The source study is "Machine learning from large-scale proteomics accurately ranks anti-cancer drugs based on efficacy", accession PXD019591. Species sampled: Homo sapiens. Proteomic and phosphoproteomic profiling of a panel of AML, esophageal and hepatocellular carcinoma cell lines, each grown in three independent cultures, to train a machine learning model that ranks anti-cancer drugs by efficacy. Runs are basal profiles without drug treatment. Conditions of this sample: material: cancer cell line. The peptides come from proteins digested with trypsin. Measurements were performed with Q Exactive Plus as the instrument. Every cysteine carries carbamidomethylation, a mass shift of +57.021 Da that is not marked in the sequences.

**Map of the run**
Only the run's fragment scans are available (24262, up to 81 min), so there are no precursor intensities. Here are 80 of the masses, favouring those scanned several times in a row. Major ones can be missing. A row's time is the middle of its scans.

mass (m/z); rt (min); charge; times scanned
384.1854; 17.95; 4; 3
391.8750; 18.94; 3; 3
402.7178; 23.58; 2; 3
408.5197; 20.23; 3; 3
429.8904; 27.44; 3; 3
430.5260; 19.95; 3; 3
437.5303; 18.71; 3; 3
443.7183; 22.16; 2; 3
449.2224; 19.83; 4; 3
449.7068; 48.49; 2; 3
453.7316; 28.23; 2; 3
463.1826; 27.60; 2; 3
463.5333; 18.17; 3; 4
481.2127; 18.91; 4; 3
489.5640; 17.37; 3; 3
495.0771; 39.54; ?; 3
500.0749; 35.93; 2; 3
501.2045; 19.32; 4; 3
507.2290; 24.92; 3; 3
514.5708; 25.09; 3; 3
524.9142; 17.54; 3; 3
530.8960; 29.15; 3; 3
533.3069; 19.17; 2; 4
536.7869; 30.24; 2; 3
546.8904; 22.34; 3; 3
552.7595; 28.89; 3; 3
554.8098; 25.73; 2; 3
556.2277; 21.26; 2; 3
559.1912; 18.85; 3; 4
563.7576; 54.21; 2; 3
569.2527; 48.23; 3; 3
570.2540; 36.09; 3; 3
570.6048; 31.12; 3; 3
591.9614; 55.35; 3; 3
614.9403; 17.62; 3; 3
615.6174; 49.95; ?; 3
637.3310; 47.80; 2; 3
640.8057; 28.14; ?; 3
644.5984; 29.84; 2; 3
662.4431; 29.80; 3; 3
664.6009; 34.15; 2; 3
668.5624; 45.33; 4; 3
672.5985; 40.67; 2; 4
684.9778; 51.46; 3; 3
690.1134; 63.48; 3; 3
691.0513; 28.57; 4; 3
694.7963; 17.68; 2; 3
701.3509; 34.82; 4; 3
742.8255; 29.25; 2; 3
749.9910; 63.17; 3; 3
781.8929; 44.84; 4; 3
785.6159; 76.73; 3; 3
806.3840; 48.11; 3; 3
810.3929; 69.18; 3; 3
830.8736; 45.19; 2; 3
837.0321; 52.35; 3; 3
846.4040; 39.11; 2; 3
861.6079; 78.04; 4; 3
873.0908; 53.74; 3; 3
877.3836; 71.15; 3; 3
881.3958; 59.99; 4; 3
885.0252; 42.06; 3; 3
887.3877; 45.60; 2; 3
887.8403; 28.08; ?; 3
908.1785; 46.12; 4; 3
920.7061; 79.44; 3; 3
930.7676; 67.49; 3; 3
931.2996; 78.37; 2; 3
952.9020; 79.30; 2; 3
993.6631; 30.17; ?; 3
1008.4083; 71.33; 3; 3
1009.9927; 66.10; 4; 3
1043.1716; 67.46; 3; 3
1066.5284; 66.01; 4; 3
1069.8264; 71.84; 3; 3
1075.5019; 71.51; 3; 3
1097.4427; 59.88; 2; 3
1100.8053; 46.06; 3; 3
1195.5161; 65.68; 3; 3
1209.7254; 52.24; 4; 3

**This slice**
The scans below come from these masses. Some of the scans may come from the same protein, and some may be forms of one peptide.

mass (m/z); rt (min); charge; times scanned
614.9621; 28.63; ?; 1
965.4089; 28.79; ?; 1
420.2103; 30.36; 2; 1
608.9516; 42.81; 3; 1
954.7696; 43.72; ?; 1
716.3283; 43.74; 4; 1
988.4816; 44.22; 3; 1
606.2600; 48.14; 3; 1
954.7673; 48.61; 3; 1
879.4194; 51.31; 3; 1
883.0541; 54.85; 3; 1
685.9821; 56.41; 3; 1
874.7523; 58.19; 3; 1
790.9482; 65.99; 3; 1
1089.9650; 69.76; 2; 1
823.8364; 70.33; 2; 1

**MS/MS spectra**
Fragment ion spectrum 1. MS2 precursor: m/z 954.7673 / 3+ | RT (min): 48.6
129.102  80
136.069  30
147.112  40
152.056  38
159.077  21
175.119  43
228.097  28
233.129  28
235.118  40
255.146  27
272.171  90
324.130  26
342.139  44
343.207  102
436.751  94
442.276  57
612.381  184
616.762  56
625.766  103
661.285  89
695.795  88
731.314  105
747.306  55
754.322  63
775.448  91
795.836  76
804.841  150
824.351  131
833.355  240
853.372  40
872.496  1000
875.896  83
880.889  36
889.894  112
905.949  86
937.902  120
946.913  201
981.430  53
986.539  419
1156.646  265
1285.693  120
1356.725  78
Plausible peptides:
1. TGS(+79.97)GGPGNHPHGPDASAEGLNPYGLVAPR: 95%
Protein: Fermitin family homolog 3 (FERMT3, Q86UX7)
Fragment assignments: 159.077 is b2; 175.119 is y1; 228.097 is b3-H3PO4; 235.118 is int(HP); 255.146 is y2-NH3; 272.171 is y2; 342.139 is b5-H3PO4; 343.207 is y3; 436.751 is y8^2+; 442.276 is y4; 612.381 is y6; 625.766 is b14-H3PO4^2+; 661.285 is b15-H3PO4^2+; 775.448 is y7; 804.841 is b18-H3PO4^2+; 833.355 is b19-H3PO4^2+; 872.496 is y8; 889.894 is b20-H3PO4^2+; 946.913 is b21-H3PO4^2+; 981.430 is b11-H3PO4; 986.539 is y9; 1156.646 is y11; 1285.693 is y12; 1356.725 is y13

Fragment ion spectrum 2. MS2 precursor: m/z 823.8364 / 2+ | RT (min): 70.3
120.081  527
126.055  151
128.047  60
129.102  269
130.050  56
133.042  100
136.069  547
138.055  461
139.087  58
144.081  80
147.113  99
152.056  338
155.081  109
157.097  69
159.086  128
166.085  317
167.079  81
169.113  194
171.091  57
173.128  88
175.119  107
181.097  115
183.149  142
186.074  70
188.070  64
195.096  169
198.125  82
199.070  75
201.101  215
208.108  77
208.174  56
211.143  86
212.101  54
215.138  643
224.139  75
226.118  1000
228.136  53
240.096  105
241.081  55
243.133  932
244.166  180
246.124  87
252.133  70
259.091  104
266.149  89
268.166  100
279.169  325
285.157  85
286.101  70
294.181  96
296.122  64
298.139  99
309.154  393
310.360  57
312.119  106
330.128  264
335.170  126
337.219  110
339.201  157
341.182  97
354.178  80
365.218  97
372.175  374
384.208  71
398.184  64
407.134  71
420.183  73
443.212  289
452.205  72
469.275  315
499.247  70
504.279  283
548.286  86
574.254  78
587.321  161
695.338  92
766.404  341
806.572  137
Plausible peptides:
1. IEEAMDGSET(+79.97)PQLF: 90%
2. IEEAMDGS(+79.97)ETPQLF: 10%
Positional isomers that this scan does not fully resolve.
Protein: Splicing factor 3B subunit 2 (SF3B2, Q13435)
Fragment assignments under the best match: 120.081 is imm F; 166.085 is y1; 215.138 is a2; 243.133 is b2; 279.169 is y2; 312.119 is int(EEA-H2O); 330.128 is int(EEA); 339.201 is int(PQL); 372.175 is b3; 407.134 is int(T(+79.97)PQ); 443.212 is b4; 504.279 is y4; 574.254 is b5; 587.321 is y5-H3PO4

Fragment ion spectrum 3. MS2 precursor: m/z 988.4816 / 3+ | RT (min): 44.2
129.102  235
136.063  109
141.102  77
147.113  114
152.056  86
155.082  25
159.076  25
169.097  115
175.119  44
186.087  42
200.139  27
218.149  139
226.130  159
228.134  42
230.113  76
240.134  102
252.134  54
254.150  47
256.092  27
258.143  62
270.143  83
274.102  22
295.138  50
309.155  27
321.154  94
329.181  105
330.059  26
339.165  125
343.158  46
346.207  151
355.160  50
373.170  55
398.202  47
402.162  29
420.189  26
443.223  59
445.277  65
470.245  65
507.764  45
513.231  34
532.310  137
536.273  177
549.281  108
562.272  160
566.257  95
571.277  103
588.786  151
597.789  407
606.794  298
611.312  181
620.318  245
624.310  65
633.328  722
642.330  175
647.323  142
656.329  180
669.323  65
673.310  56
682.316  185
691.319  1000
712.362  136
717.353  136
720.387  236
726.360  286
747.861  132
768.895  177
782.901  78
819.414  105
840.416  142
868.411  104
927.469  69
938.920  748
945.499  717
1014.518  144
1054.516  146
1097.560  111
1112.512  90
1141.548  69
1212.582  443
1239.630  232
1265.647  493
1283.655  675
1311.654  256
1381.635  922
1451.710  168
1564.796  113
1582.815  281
Plausible peptides:
1. KQEGPATQVDSAVGTLPATS(+79.97)PQSTSVQAK: 99%
Protein: a variant or close relative of Treacle protein (TCOF1, Q13428)
Fragment assignments: 129.102 is y1-H2O; 141.102 is int(PA-CO); 147.113 is y1; 155.082 is int(GP); 159.076 is int(SA); 169.097 is int(PA); 200.139 is y2-H2O; 218.149 is y2; 228.134 is int(QV); 230.113 is int(TQ); 240.134 is b2-NH3; 252.134 is int(PAT-H2O); 256.092 is int(DSA-H2O); 258.143 is y5-NH3^2+; 270.143 is int(PAT); 274.102 is int(DSA); 329.181 is y3-NH3; 343.158 is int(QVD); 346.207 is y3; 355.160 is int(EGPA); 373.170 is int(VDSA); 398.202 is int(PATQ); 443.223 is b4; 445.277 is y4; 470.245 is b9^2+; 507.764 is y10-H3PO4^2+; 532.310 is y5; 562.272 is b11-H2O^2+; 571.277 is b11^2+; 597.789 is b12-H2O^2+; 606.794 is b12^2+; 611.312 is b6; 642.330 is y13-H3PO4^2+; 647.323 is b13-H2O^2+; 656.329 is b13^2+; 682.316 is y13-H2O^2+; 691.319 is y13^2+; 712.362 is b7; 720.387 is y7; 726.360 is b15-H2O^2+; 747.861 is y14^2+; 782.901 is b16-H2O^2+; 840.416 is b8; 945.499 is y9; 1014.518 is y10-H3PO4; 1054.516 is b10; 1141.548 is b11; 1212.582 is b12; 1283.655 is y13-H3PO4; 1311.654 is b13; 1381.635 is y13; 1451.710 is b15-H2O; 1564.796 is b16-H2O; 1582.815 is b16

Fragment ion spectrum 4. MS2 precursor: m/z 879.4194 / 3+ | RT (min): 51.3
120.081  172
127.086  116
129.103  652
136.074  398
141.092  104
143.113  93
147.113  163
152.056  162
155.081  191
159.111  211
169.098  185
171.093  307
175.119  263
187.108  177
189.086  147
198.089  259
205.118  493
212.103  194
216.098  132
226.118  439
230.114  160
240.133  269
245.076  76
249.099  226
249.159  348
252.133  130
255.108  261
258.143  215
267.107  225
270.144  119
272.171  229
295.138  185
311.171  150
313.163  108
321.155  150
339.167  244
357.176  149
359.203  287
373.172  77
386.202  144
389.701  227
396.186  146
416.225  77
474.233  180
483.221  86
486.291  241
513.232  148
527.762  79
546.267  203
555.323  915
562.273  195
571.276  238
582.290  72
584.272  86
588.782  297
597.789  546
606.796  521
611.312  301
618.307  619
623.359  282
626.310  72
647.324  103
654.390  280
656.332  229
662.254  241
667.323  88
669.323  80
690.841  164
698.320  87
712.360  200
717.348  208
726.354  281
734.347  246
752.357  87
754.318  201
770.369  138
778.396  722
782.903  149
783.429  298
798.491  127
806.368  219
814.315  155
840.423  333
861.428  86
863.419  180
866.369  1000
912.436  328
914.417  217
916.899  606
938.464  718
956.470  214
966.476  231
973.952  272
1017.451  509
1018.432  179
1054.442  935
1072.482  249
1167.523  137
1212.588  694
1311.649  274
Relative to scan 3, this peptide measures about 327.19 Da lighter. Recurring here: scan 3's b6, b7, b8, b11^2+, b12, b12^2+, b13 and b13^2+. Shifted by that mass: scan 3's y5 to 205.118 (y2 here), y9 to 618.307 (y6 here), y13 to 1054.442 (y10 here).
Plausible peptides:
1. KQEGPATQVDSAVGTLPATS(+79.97)PQSTSV: 75%
2. KQEGPATQVDSAVGTLPAT(+79.97)SPQSTSV: 10%
Positional isomers that this scan does not fully resolve.
Protein: a variant or close relative of Treacle protein (TCOF1, Q13428)
Fragment assignments under the best match: 120.081 is b2-H2O^2+; 187.108 is y2-H2O; 205.118 is y2; 226.118 is int(GPA); 240.133 is b2-NH3; 252.133 is int(PAT-H2O); 258.143 is int(SAV); 270.144 is int(PAT); 373.172 is int(VDSA); 386.202 is b3; 527.762 is b10^2+; 562.273 is b11-H2O^2+; 571.276 is b11^2+; 597.789 is b12-H2O^2+; 606.796 is b12^2+; 611.312 is b6; 618.307 is y6; 647.324 is b13-H2O^2+; 656.332 is b13^2+; 662.254 is int(PATS(+79.97)PQ); 712.360 is b7; 726.354 is b15-H2O^2+; 782.903 is b16-H2O^2+; 840.423 is b8; 956.470 is y10-H3PO4; 1054.442 is y10; 1167.523 is y11; 1212.588 is b12; 1311.649 is b13

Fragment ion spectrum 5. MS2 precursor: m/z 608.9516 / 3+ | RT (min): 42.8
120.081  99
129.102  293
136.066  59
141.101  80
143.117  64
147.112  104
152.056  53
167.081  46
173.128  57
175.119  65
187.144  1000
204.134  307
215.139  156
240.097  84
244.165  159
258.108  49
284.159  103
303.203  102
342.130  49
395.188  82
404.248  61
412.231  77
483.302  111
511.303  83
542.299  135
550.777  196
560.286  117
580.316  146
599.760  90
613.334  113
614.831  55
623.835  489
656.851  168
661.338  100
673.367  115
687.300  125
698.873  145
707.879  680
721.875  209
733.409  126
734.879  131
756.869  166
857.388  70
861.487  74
Plausible peptides:
1. TIS(+79.97)VSGS(+79.97)TAKETVTVGK: 60%
2. TIS(+79.97)VSGST(+79.97)AKETVTVGK: 30%
3. TIS(+79.97)VS(+79.97)GSTAKETVTVGK: 5%
Positional isomers that this scan does not fully resolve.
Protein: DmX-like protein 2 (DMXL2, Q8TDJ6)
Fragment assignments under the best match: 129.102 is y1-H2O; 147.112 is y1; 187.144 is a2; 204.134 is y2; 215.139 is b2; 284.159 is b3-H3PO4; 303.203 is y3; 404.248 is y4; 580.316 is y12-H3PO4^2+; 623.835 is y13-H3PO4^2+; 673.367 is y14-H3PO4^2+; 733.409 is y7; 756.869 is y15-H3PO4^2+

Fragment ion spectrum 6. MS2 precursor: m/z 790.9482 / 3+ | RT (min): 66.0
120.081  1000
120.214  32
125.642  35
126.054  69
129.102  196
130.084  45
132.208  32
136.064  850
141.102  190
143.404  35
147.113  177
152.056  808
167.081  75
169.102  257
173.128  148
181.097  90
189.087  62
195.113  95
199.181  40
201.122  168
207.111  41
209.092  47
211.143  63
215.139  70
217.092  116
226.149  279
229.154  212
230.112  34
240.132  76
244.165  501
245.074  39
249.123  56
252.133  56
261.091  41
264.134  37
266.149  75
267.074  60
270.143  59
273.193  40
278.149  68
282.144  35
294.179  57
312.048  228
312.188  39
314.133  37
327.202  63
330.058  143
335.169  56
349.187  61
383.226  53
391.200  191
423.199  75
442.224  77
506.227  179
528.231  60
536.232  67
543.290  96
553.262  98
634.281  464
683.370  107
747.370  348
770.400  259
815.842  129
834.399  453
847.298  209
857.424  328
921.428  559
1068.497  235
Plausible peptides:
1. S(+79.97)VAS(+79.97)NQS(+79.97)EMEFSSLQDM(+15.99)PK: 95%
Protein: Cell cycle and apoptosis regulator protein 2 (CCAR2, Q8N163)
Fragment assignments: 120.081 is imm F; 129.102 is y1-H2O; 130.084 is y1-NH3; 147.113 is y1; 240.132 is b3-H3PO4; 244.165 is y2; 267.074 is b2; 327.202 is y3-CH4SO; 391.200 is y3; 506.227 is y4; 634.281 is y5; 683.370 is y6-CH4SO; 747.370 is y6; 770.400 is y7-CH4SO; 834.399 is y7; 921.428 is y8; 1068.497 is y9

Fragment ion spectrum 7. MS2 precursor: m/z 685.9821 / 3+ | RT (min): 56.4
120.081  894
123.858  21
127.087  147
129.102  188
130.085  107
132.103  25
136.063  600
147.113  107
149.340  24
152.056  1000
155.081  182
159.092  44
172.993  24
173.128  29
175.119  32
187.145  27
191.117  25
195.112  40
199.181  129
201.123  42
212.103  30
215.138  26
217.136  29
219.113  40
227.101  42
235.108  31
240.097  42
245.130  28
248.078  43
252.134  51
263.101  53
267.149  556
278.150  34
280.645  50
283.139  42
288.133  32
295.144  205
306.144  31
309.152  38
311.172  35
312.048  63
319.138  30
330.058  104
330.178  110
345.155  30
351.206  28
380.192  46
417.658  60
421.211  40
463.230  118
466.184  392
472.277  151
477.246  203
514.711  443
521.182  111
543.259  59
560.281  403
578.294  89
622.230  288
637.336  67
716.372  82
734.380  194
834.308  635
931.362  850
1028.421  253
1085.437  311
Plausible peptides:
1. FFPPPNATVGPPPDTY(+79.97)MK: 99%
Protein: Cleavage and polyadenylation specificity factor subunit 7 (CPSF7, Q8N684)
Fragment assignments: 120.081 is imm F; 127.087 is int(GP-CO); 129.102 is y1-H2O; 130.085 is y1-NH3; 147.113 is y1; 155.081 is int(GP); 173.128 is int(TV-CO); 195.112 is int(PP); 201.123 is int(TV); 212.103 is int(PN); 245.130 is int(FP); 252.134 is int(GPP); 267.149 is a2; 278.150 is y2; 283.139 is int(PNA); 295.144 is b2; 380.192 is int(PPNA); 417.658 is y6^2+; 466.184 is y7^2+; 477.246 is int(PPPNA); 514.711 is y8^2+; 521.182 is y3; 578.294 is int(PPPNAT); 622.230 is y4; 834.308 is y6; 931.362 is y7; 1028.421 is y8; 1085.437 is y9

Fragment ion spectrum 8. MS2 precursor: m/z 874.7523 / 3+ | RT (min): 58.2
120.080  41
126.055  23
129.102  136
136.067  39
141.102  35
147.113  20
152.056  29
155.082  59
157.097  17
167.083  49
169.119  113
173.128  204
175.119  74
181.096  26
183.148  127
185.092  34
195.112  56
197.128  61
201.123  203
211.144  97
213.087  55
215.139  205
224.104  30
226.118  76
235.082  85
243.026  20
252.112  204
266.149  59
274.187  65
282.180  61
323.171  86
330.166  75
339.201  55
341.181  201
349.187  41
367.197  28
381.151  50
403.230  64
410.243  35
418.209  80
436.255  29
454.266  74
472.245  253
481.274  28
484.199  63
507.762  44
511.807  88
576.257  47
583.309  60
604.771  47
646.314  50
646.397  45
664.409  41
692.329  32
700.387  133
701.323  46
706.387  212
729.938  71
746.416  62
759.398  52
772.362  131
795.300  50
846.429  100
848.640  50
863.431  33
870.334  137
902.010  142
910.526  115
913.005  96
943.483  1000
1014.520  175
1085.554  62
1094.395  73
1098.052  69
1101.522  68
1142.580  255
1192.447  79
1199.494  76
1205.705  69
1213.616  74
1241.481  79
Plausible peptides:
1. SLEPPPGS(+79.97)PGEAPLAGAAPSLQDEVR: 99%
Protein: Coiled-coil domain-containing protein 88B (CCDC88B, A6NC98)
Fragment assignments: 173.128 is a2; 175.119 is y1; 201.123 is b2; 274.187 is y2; 282.180 is int(APL); 330.166 is b3; 339.201 is int(PLAG); 349.187 is int(PPPG); 403.230 is y3; 410.243 is int(PLAGA); 472.245 is y8^2+; 481.274 is int(PLAGAA); 507.762 is y9^2+; 646.314 is y5; 759.398 is y6; 846.429 is y7; 943.483 is y8; 1014.520 is y9; 1085.554 is y10; 1098.052 is y23-H3PO4^2+; 1101.522 is b12-H3PO4; 1142.580 is y11; 1199.494 is b12; 1213.616 is y12

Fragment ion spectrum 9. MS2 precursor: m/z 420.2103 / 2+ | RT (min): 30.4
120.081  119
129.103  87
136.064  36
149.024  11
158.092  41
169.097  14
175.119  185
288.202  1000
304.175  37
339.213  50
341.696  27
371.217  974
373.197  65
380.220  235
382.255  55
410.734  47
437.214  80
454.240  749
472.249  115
Plausible peptides: not identified

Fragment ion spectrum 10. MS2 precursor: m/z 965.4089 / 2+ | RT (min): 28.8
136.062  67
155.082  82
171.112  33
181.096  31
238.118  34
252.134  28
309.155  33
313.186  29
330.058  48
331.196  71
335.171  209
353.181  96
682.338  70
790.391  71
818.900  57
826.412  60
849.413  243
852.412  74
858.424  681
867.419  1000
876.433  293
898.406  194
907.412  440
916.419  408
Plausible peptides:
1. PGPTPS(+79.97)GTNVGSSGRS(+79.97)PSK: 15%
2. PGPTPSGTNVGS(+79.97)SGRS(+79.97)PSK: 10%
3. PGPTPSGTNVGSS(+79.97)GRS(+79.97)PSK: 10%
4. PGPTPSGT(+79.97)NVGSSGRS(+79.97)PSK: 5%
Positional isomers that this scan does not fully resolve.
Protein: Protein transport protein Sec61 subunit beta (SEC61B, P60468), if the peptide is right
Fragment assignments under the best match: 155.082 is b2; 252.134 is b3; 313.186 is y3-H2O; 331.196 is y3; 335.171 is b4-H2O; 353.181 is b4; 916.419 is parent-H3PO4^2+

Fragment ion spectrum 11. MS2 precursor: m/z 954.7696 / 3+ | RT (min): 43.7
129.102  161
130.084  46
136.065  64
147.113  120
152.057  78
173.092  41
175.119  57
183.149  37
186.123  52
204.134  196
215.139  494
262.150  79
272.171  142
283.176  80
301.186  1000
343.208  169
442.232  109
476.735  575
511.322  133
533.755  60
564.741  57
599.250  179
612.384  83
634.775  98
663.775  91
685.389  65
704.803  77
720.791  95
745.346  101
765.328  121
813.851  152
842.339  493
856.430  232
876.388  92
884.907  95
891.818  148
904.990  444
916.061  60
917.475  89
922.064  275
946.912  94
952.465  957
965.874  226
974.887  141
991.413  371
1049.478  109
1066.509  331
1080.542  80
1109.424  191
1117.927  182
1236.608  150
The same precursor as scan 1, but 5 min earlier. A modification may sit on another residue here, which would move the fragments between the two sites. Shared peaks include that scan's y1, y2, y3 and y6.
Plausible peptides:
1. TGSGGPGNHPHGPDASAEGLNPY(+79.97)GLVAPR: 90%
Protein: Fermitin family homolog 3 (FERMT3, Q86UX7)
Fragment assignments: 175.119 is y1; 272.171 is y2; 343.208 is y3; 476.735 is y8^2+; 533.755 is y9^2+; 612.384 is y6; 634.775 is b14^2+; 704.803 is b16-H2O^2+; 765.328 is b9; 813.851 is b18^2+; 946.912 is b21-H2O^2+; 952.465 is y8; 1049.478 is y20^2+; 1066.509 is y9; 1236.608 is y11

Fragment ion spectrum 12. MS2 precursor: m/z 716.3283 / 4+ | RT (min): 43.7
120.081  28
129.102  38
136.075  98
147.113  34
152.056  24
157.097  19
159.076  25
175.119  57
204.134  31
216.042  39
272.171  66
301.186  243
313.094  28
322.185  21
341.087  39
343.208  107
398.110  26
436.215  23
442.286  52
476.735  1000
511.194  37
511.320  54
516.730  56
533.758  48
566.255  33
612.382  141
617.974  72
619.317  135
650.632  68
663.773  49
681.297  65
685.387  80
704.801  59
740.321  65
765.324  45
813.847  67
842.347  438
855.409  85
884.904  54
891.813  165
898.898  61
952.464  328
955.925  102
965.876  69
The same neutral mass as scan 11, at another charge and at about the same time. Shared peaks include scan 11's b18^2+, y1, y2, y3, y6, y8, y8^2+ and y9^2+.
Plausible peptides:
1. TGSGGPGNHPHGPDASAEGLNPY(+79.97)GLVAPR: 90%
Protein: Fermitin family homolog 3 (FERMT3, Q86UX7)
Fragment assignments: 136.075 is imm Y; 159.076 is b2; 175.119 is y1; 216.042 is imm Y(ph); 272.171 is y2; 313.094 is int(PY(+79.97)-CO); 341.087 is int(PY(+79.97)); 343.208 is y3; 398.110 is int(PY(+79.97)G); 476.735 is y8^2+; 511.194 is int(PY(+79.97)GL); 533.758 is y9^2+; 612.382 is y6; 681.297 is int(PY(+79.97)GLVA); 704.801 is b16-H2O^2+; 740.321 is b17-H2O^2+; 765.324 is b9; 813.847 is b18^2+; 855.409 is y7; 898.898 is b20^2+; 952.464 is y8; 955.925 is b21^2+

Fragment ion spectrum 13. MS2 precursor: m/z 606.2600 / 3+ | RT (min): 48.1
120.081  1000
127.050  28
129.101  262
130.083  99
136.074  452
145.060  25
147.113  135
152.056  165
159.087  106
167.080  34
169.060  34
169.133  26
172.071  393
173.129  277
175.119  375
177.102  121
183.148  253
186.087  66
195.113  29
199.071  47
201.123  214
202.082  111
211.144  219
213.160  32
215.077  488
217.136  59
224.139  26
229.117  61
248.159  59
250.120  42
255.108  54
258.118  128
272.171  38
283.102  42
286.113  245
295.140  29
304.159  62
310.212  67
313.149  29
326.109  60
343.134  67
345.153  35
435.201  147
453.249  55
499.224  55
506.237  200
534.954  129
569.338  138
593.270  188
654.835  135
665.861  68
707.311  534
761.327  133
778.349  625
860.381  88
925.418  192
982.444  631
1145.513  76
Plausible peptides:
1. (+43.01)-GNAGQSNYGFANSAMER: 80%
Protein: Fatty acid synthase (FASN, P49327), if the peptide is right
Fragment assignments: 120.081 is imm F; 136.074 is imm Y; 175.119 is y1; 186.087 is int(NA); 202.082 is int(SN); 215.077 is b2; 258.118 is a3; 286.113 is b3; 304.159 is y2; 326.109 is b4-NH3; 343.134 is b4; 345.153 is y6-H2O^2+; 435.201 is y3; 506.237 is y4; 593.270 is y5; 707.311 is y6; 761.327 is y7-NH3; 778.349 is y7; 925.418 is y8; 982.444 is y9

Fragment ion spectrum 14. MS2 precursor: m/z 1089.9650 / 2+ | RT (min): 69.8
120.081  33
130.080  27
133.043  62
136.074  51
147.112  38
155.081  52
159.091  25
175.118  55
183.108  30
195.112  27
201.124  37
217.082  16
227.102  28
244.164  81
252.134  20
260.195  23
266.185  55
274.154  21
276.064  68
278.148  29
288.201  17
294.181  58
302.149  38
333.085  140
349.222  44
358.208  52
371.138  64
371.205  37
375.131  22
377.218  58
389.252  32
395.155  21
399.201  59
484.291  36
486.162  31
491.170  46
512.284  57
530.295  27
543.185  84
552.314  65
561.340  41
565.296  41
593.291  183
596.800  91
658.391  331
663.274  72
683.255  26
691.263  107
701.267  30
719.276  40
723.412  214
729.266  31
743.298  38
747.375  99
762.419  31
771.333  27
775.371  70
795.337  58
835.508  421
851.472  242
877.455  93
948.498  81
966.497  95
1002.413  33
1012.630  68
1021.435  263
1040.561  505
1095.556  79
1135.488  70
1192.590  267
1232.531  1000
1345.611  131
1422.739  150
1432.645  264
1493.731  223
Plausible peptides:
1. EVCDGWSLPNPEY(+79.97)YTLR: 95%
Protein: Engulfment and cell motility protein 2 (ELMO2, Q96JJ3)
Fragment assignments: 133.043 is imm C(cam); 136.074 is imm Y; 159.091 is imm W; 175.118 is y1; 201.124 is a2; 288.201 is y2; 333.085 is int(CDG); 371.138 is b3-H2O; 375.131 is int(VCD); 389.252 is y3; 486.162 is b4-H2O; 543.185 is b5-H2O; 552.314 is y4; 729.266 is b6-H2O; 795.337 is y5; 1021.435 is y7; 1135.488 is y8; 1232.531 is y9; 1345.611 is y10; 1432.645 is y11

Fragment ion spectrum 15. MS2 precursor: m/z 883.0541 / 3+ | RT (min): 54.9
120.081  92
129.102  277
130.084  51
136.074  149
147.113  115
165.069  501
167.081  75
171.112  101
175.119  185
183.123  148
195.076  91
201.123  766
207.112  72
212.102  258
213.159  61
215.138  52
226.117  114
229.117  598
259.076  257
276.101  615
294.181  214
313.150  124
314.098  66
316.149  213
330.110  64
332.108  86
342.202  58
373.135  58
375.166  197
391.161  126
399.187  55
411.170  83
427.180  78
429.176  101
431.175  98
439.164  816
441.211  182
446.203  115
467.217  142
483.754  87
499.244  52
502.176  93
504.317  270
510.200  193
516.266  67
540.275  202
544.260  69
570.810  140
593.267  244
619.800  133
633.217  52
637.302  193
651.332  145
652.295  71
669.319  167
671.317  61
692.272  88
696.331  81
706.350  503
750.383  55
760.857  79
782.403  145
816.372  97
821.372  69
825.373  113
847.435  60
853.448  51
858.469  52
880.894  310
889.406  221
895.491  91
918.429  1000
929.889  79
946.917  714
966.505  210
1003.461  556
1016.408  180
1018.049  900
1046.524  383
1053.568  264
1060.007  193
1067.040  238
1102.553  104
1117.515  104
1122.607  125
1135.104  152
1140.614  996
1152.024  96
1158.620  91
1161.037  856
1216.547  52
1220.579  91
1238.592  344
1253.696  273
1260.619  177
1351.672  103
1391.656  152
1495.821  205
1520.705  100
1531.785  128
Plausible peptides:
1. VESDLLDQEEMVDKPDIGS(+79.97)YER: 99%
Protein: DmX-like protein 2 (DMXL2, Q8TDJ6)
Fragment assignments: 136.074 is imm Y; 175.119 is y1; 201.123 is a2; 229.117 is b2; 314.098 is int(ESD-H2O); 316.149 is b3; 332.108 is int(ESD); 342.202 is int(DLL); 373.135 is int(DQE); 431.175 is b4; 502.176 is int(DQEE); 516.266 is a5; 544.260 is b5; 593.267 is y5-H3PO4; 696.331 is y12-H3PO4^2+; 706.350 is y6-H3PO4; 760.857 is y13-H3PO4^2+; 816.372 is b14^2+; 821.372 is y7-H3PO4; 825.373 is y14-H3PO4^2+; 889.406 is y15-H3PO4^2+; 918.429 is y8-H3PO4; 946.917 is y16-H3PO4^2+; 1003.461 is y17-H3PO4^2+; 1016.408 is y8; 1046.524 is y9-H3PO4; 1060.007 is y18-H3PO4^2+; 1117.515 is y19-H3PO4^2+; 1161.037 is y20-H3PO4^2+; 1260.619 is y11-H3PO4; 1391.656 is y12-H3PO4; 1520.705 is y13-H3PO4

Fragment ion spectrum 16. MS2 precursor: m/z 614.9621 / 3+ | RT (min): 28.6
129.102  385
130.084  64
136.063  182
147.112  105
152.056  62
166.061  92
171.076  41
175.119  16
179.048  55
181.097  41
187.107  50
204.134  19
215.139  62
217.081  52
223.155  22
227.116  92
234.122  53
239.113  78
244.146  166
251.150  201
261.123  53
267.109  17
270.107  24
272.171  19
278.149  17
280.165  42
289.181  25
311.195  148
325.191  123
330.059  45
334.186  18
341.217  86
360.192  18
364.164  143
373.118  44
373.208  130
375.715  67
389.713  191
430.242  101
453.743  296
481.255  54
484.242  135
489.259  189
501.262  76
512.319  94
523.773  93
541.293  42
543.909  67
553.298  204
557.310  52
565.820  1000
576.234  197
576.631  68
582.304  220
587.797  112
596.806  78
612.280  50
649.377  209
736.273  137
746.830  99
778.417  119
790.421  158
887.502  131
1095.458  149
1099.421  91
Plausible peptides:
1. LRLEHEQASQPT(+79.97)PEK: 75%
2. LRLEHEQAS(+79.97)QPTPEK: 25%
Positional isomers that this scan does not fully resolve.
Protein: Dystrobrevin alpha (DTNA, Q9Y4J8) (or a close relative)
Fragment assignments under the best match: 129.102 is y1-H2O; 130.084 is y1-NH3; 147.112 is y1; 187.107 is y3^2+; 325.191 is b5^2+; 373.208 is y3; 389.713 is b6^2+; 453.743 is b7^2+; 484.242 is y9-H3PO4^2+; 489.259 is b8^2+; 512.319 is b4; 523.773 is b9-H2O^2+; 553.298 is y5-H3PO4; 582.304 is parent-H3PO4^3+; 587.797 is b10-H2O^2+; 596.806 is b10^2+; 649.377 is b5; 778.417 is b6

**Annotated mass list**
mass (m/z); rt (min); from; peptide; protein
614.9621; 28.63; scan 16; LRLEHEQASQPT(+79.97)PEK (site uncertain); DTNA (or a close relative)
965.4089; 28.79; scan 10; PGPTPS(+79.97)GTNVGSSGRS(+79.97)PSK (only a guess); SEC61B, if the peptide is right
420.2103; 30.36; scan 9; unknown; -
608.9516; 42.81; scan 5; TIS(+79.97)VSGS(+79.97)TAKETVTVGK (site uncertain); DMXL2
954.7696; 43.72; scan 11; TGSGGPGNHPHGPDASAEGLNPY(+79.97)GLVAPR; FERMT3
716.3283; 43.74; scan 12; TGSGGPGNHPHGPDASAEGLNPY(+79.97)GLVAPR; FERMT3
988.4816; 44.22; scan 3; KQEGPATQVDSAVGTLPATS(+79.97)PQSTSVQAK; a variant or close relative of TCOF1
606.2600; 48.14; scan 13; (+43.01)-GNAGQSNYGFANSAMER (uncertain); FASN, if the peptide is right
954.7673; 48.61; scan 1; TGS(+79.97)GGPGNHPHGPDASAEGLNPYGLVAPR; FERMT3
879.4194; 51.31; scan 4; KQEGPATQVDSAVGTLPATS(+79.97)PQSTSV (site uncertain); a variant or close relative of TCOF1
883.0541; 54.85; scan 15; VESDLLDQEEMVDKPDIGS(+79.97)YER; DMXL2
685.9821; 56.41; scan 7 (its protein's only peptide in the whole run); FFPPPNATVGPPPDTY(+79.97)MK; CPSF7 (rests on one peptide)
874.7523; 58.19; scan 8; SLEPPPGS(+79.97)PGEAPLAGAAPSLQDEVR; CCDC88B
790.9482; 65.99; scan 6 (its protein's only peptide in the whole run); S(+79.97)VAS(+79.97)NQS(+79.97)EMEFSSLQDM(+15.99)PK; CCAR2 (rests on one peptide)
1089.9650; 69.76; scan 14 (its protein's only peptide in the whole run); EVCDGWSLPNPEY(+79.97)YTLR; ELMO2 (rests on one peptide)
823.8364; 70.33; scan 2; IEEAMDGSET(+79.97)PQLF (site uncertain); SF3B2

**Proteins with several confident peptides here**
- Scans 3 and 4: 2 peptides of Treacle protein (TCOF1, Q13428) or of its close relatives.
- Scans 5 and 15: 2 peptides of DmX-like protein 2 (DMXL2, Q8TDJ6). These scans cover residues 1398-1414 and 2105-2126 of its 3036 residues.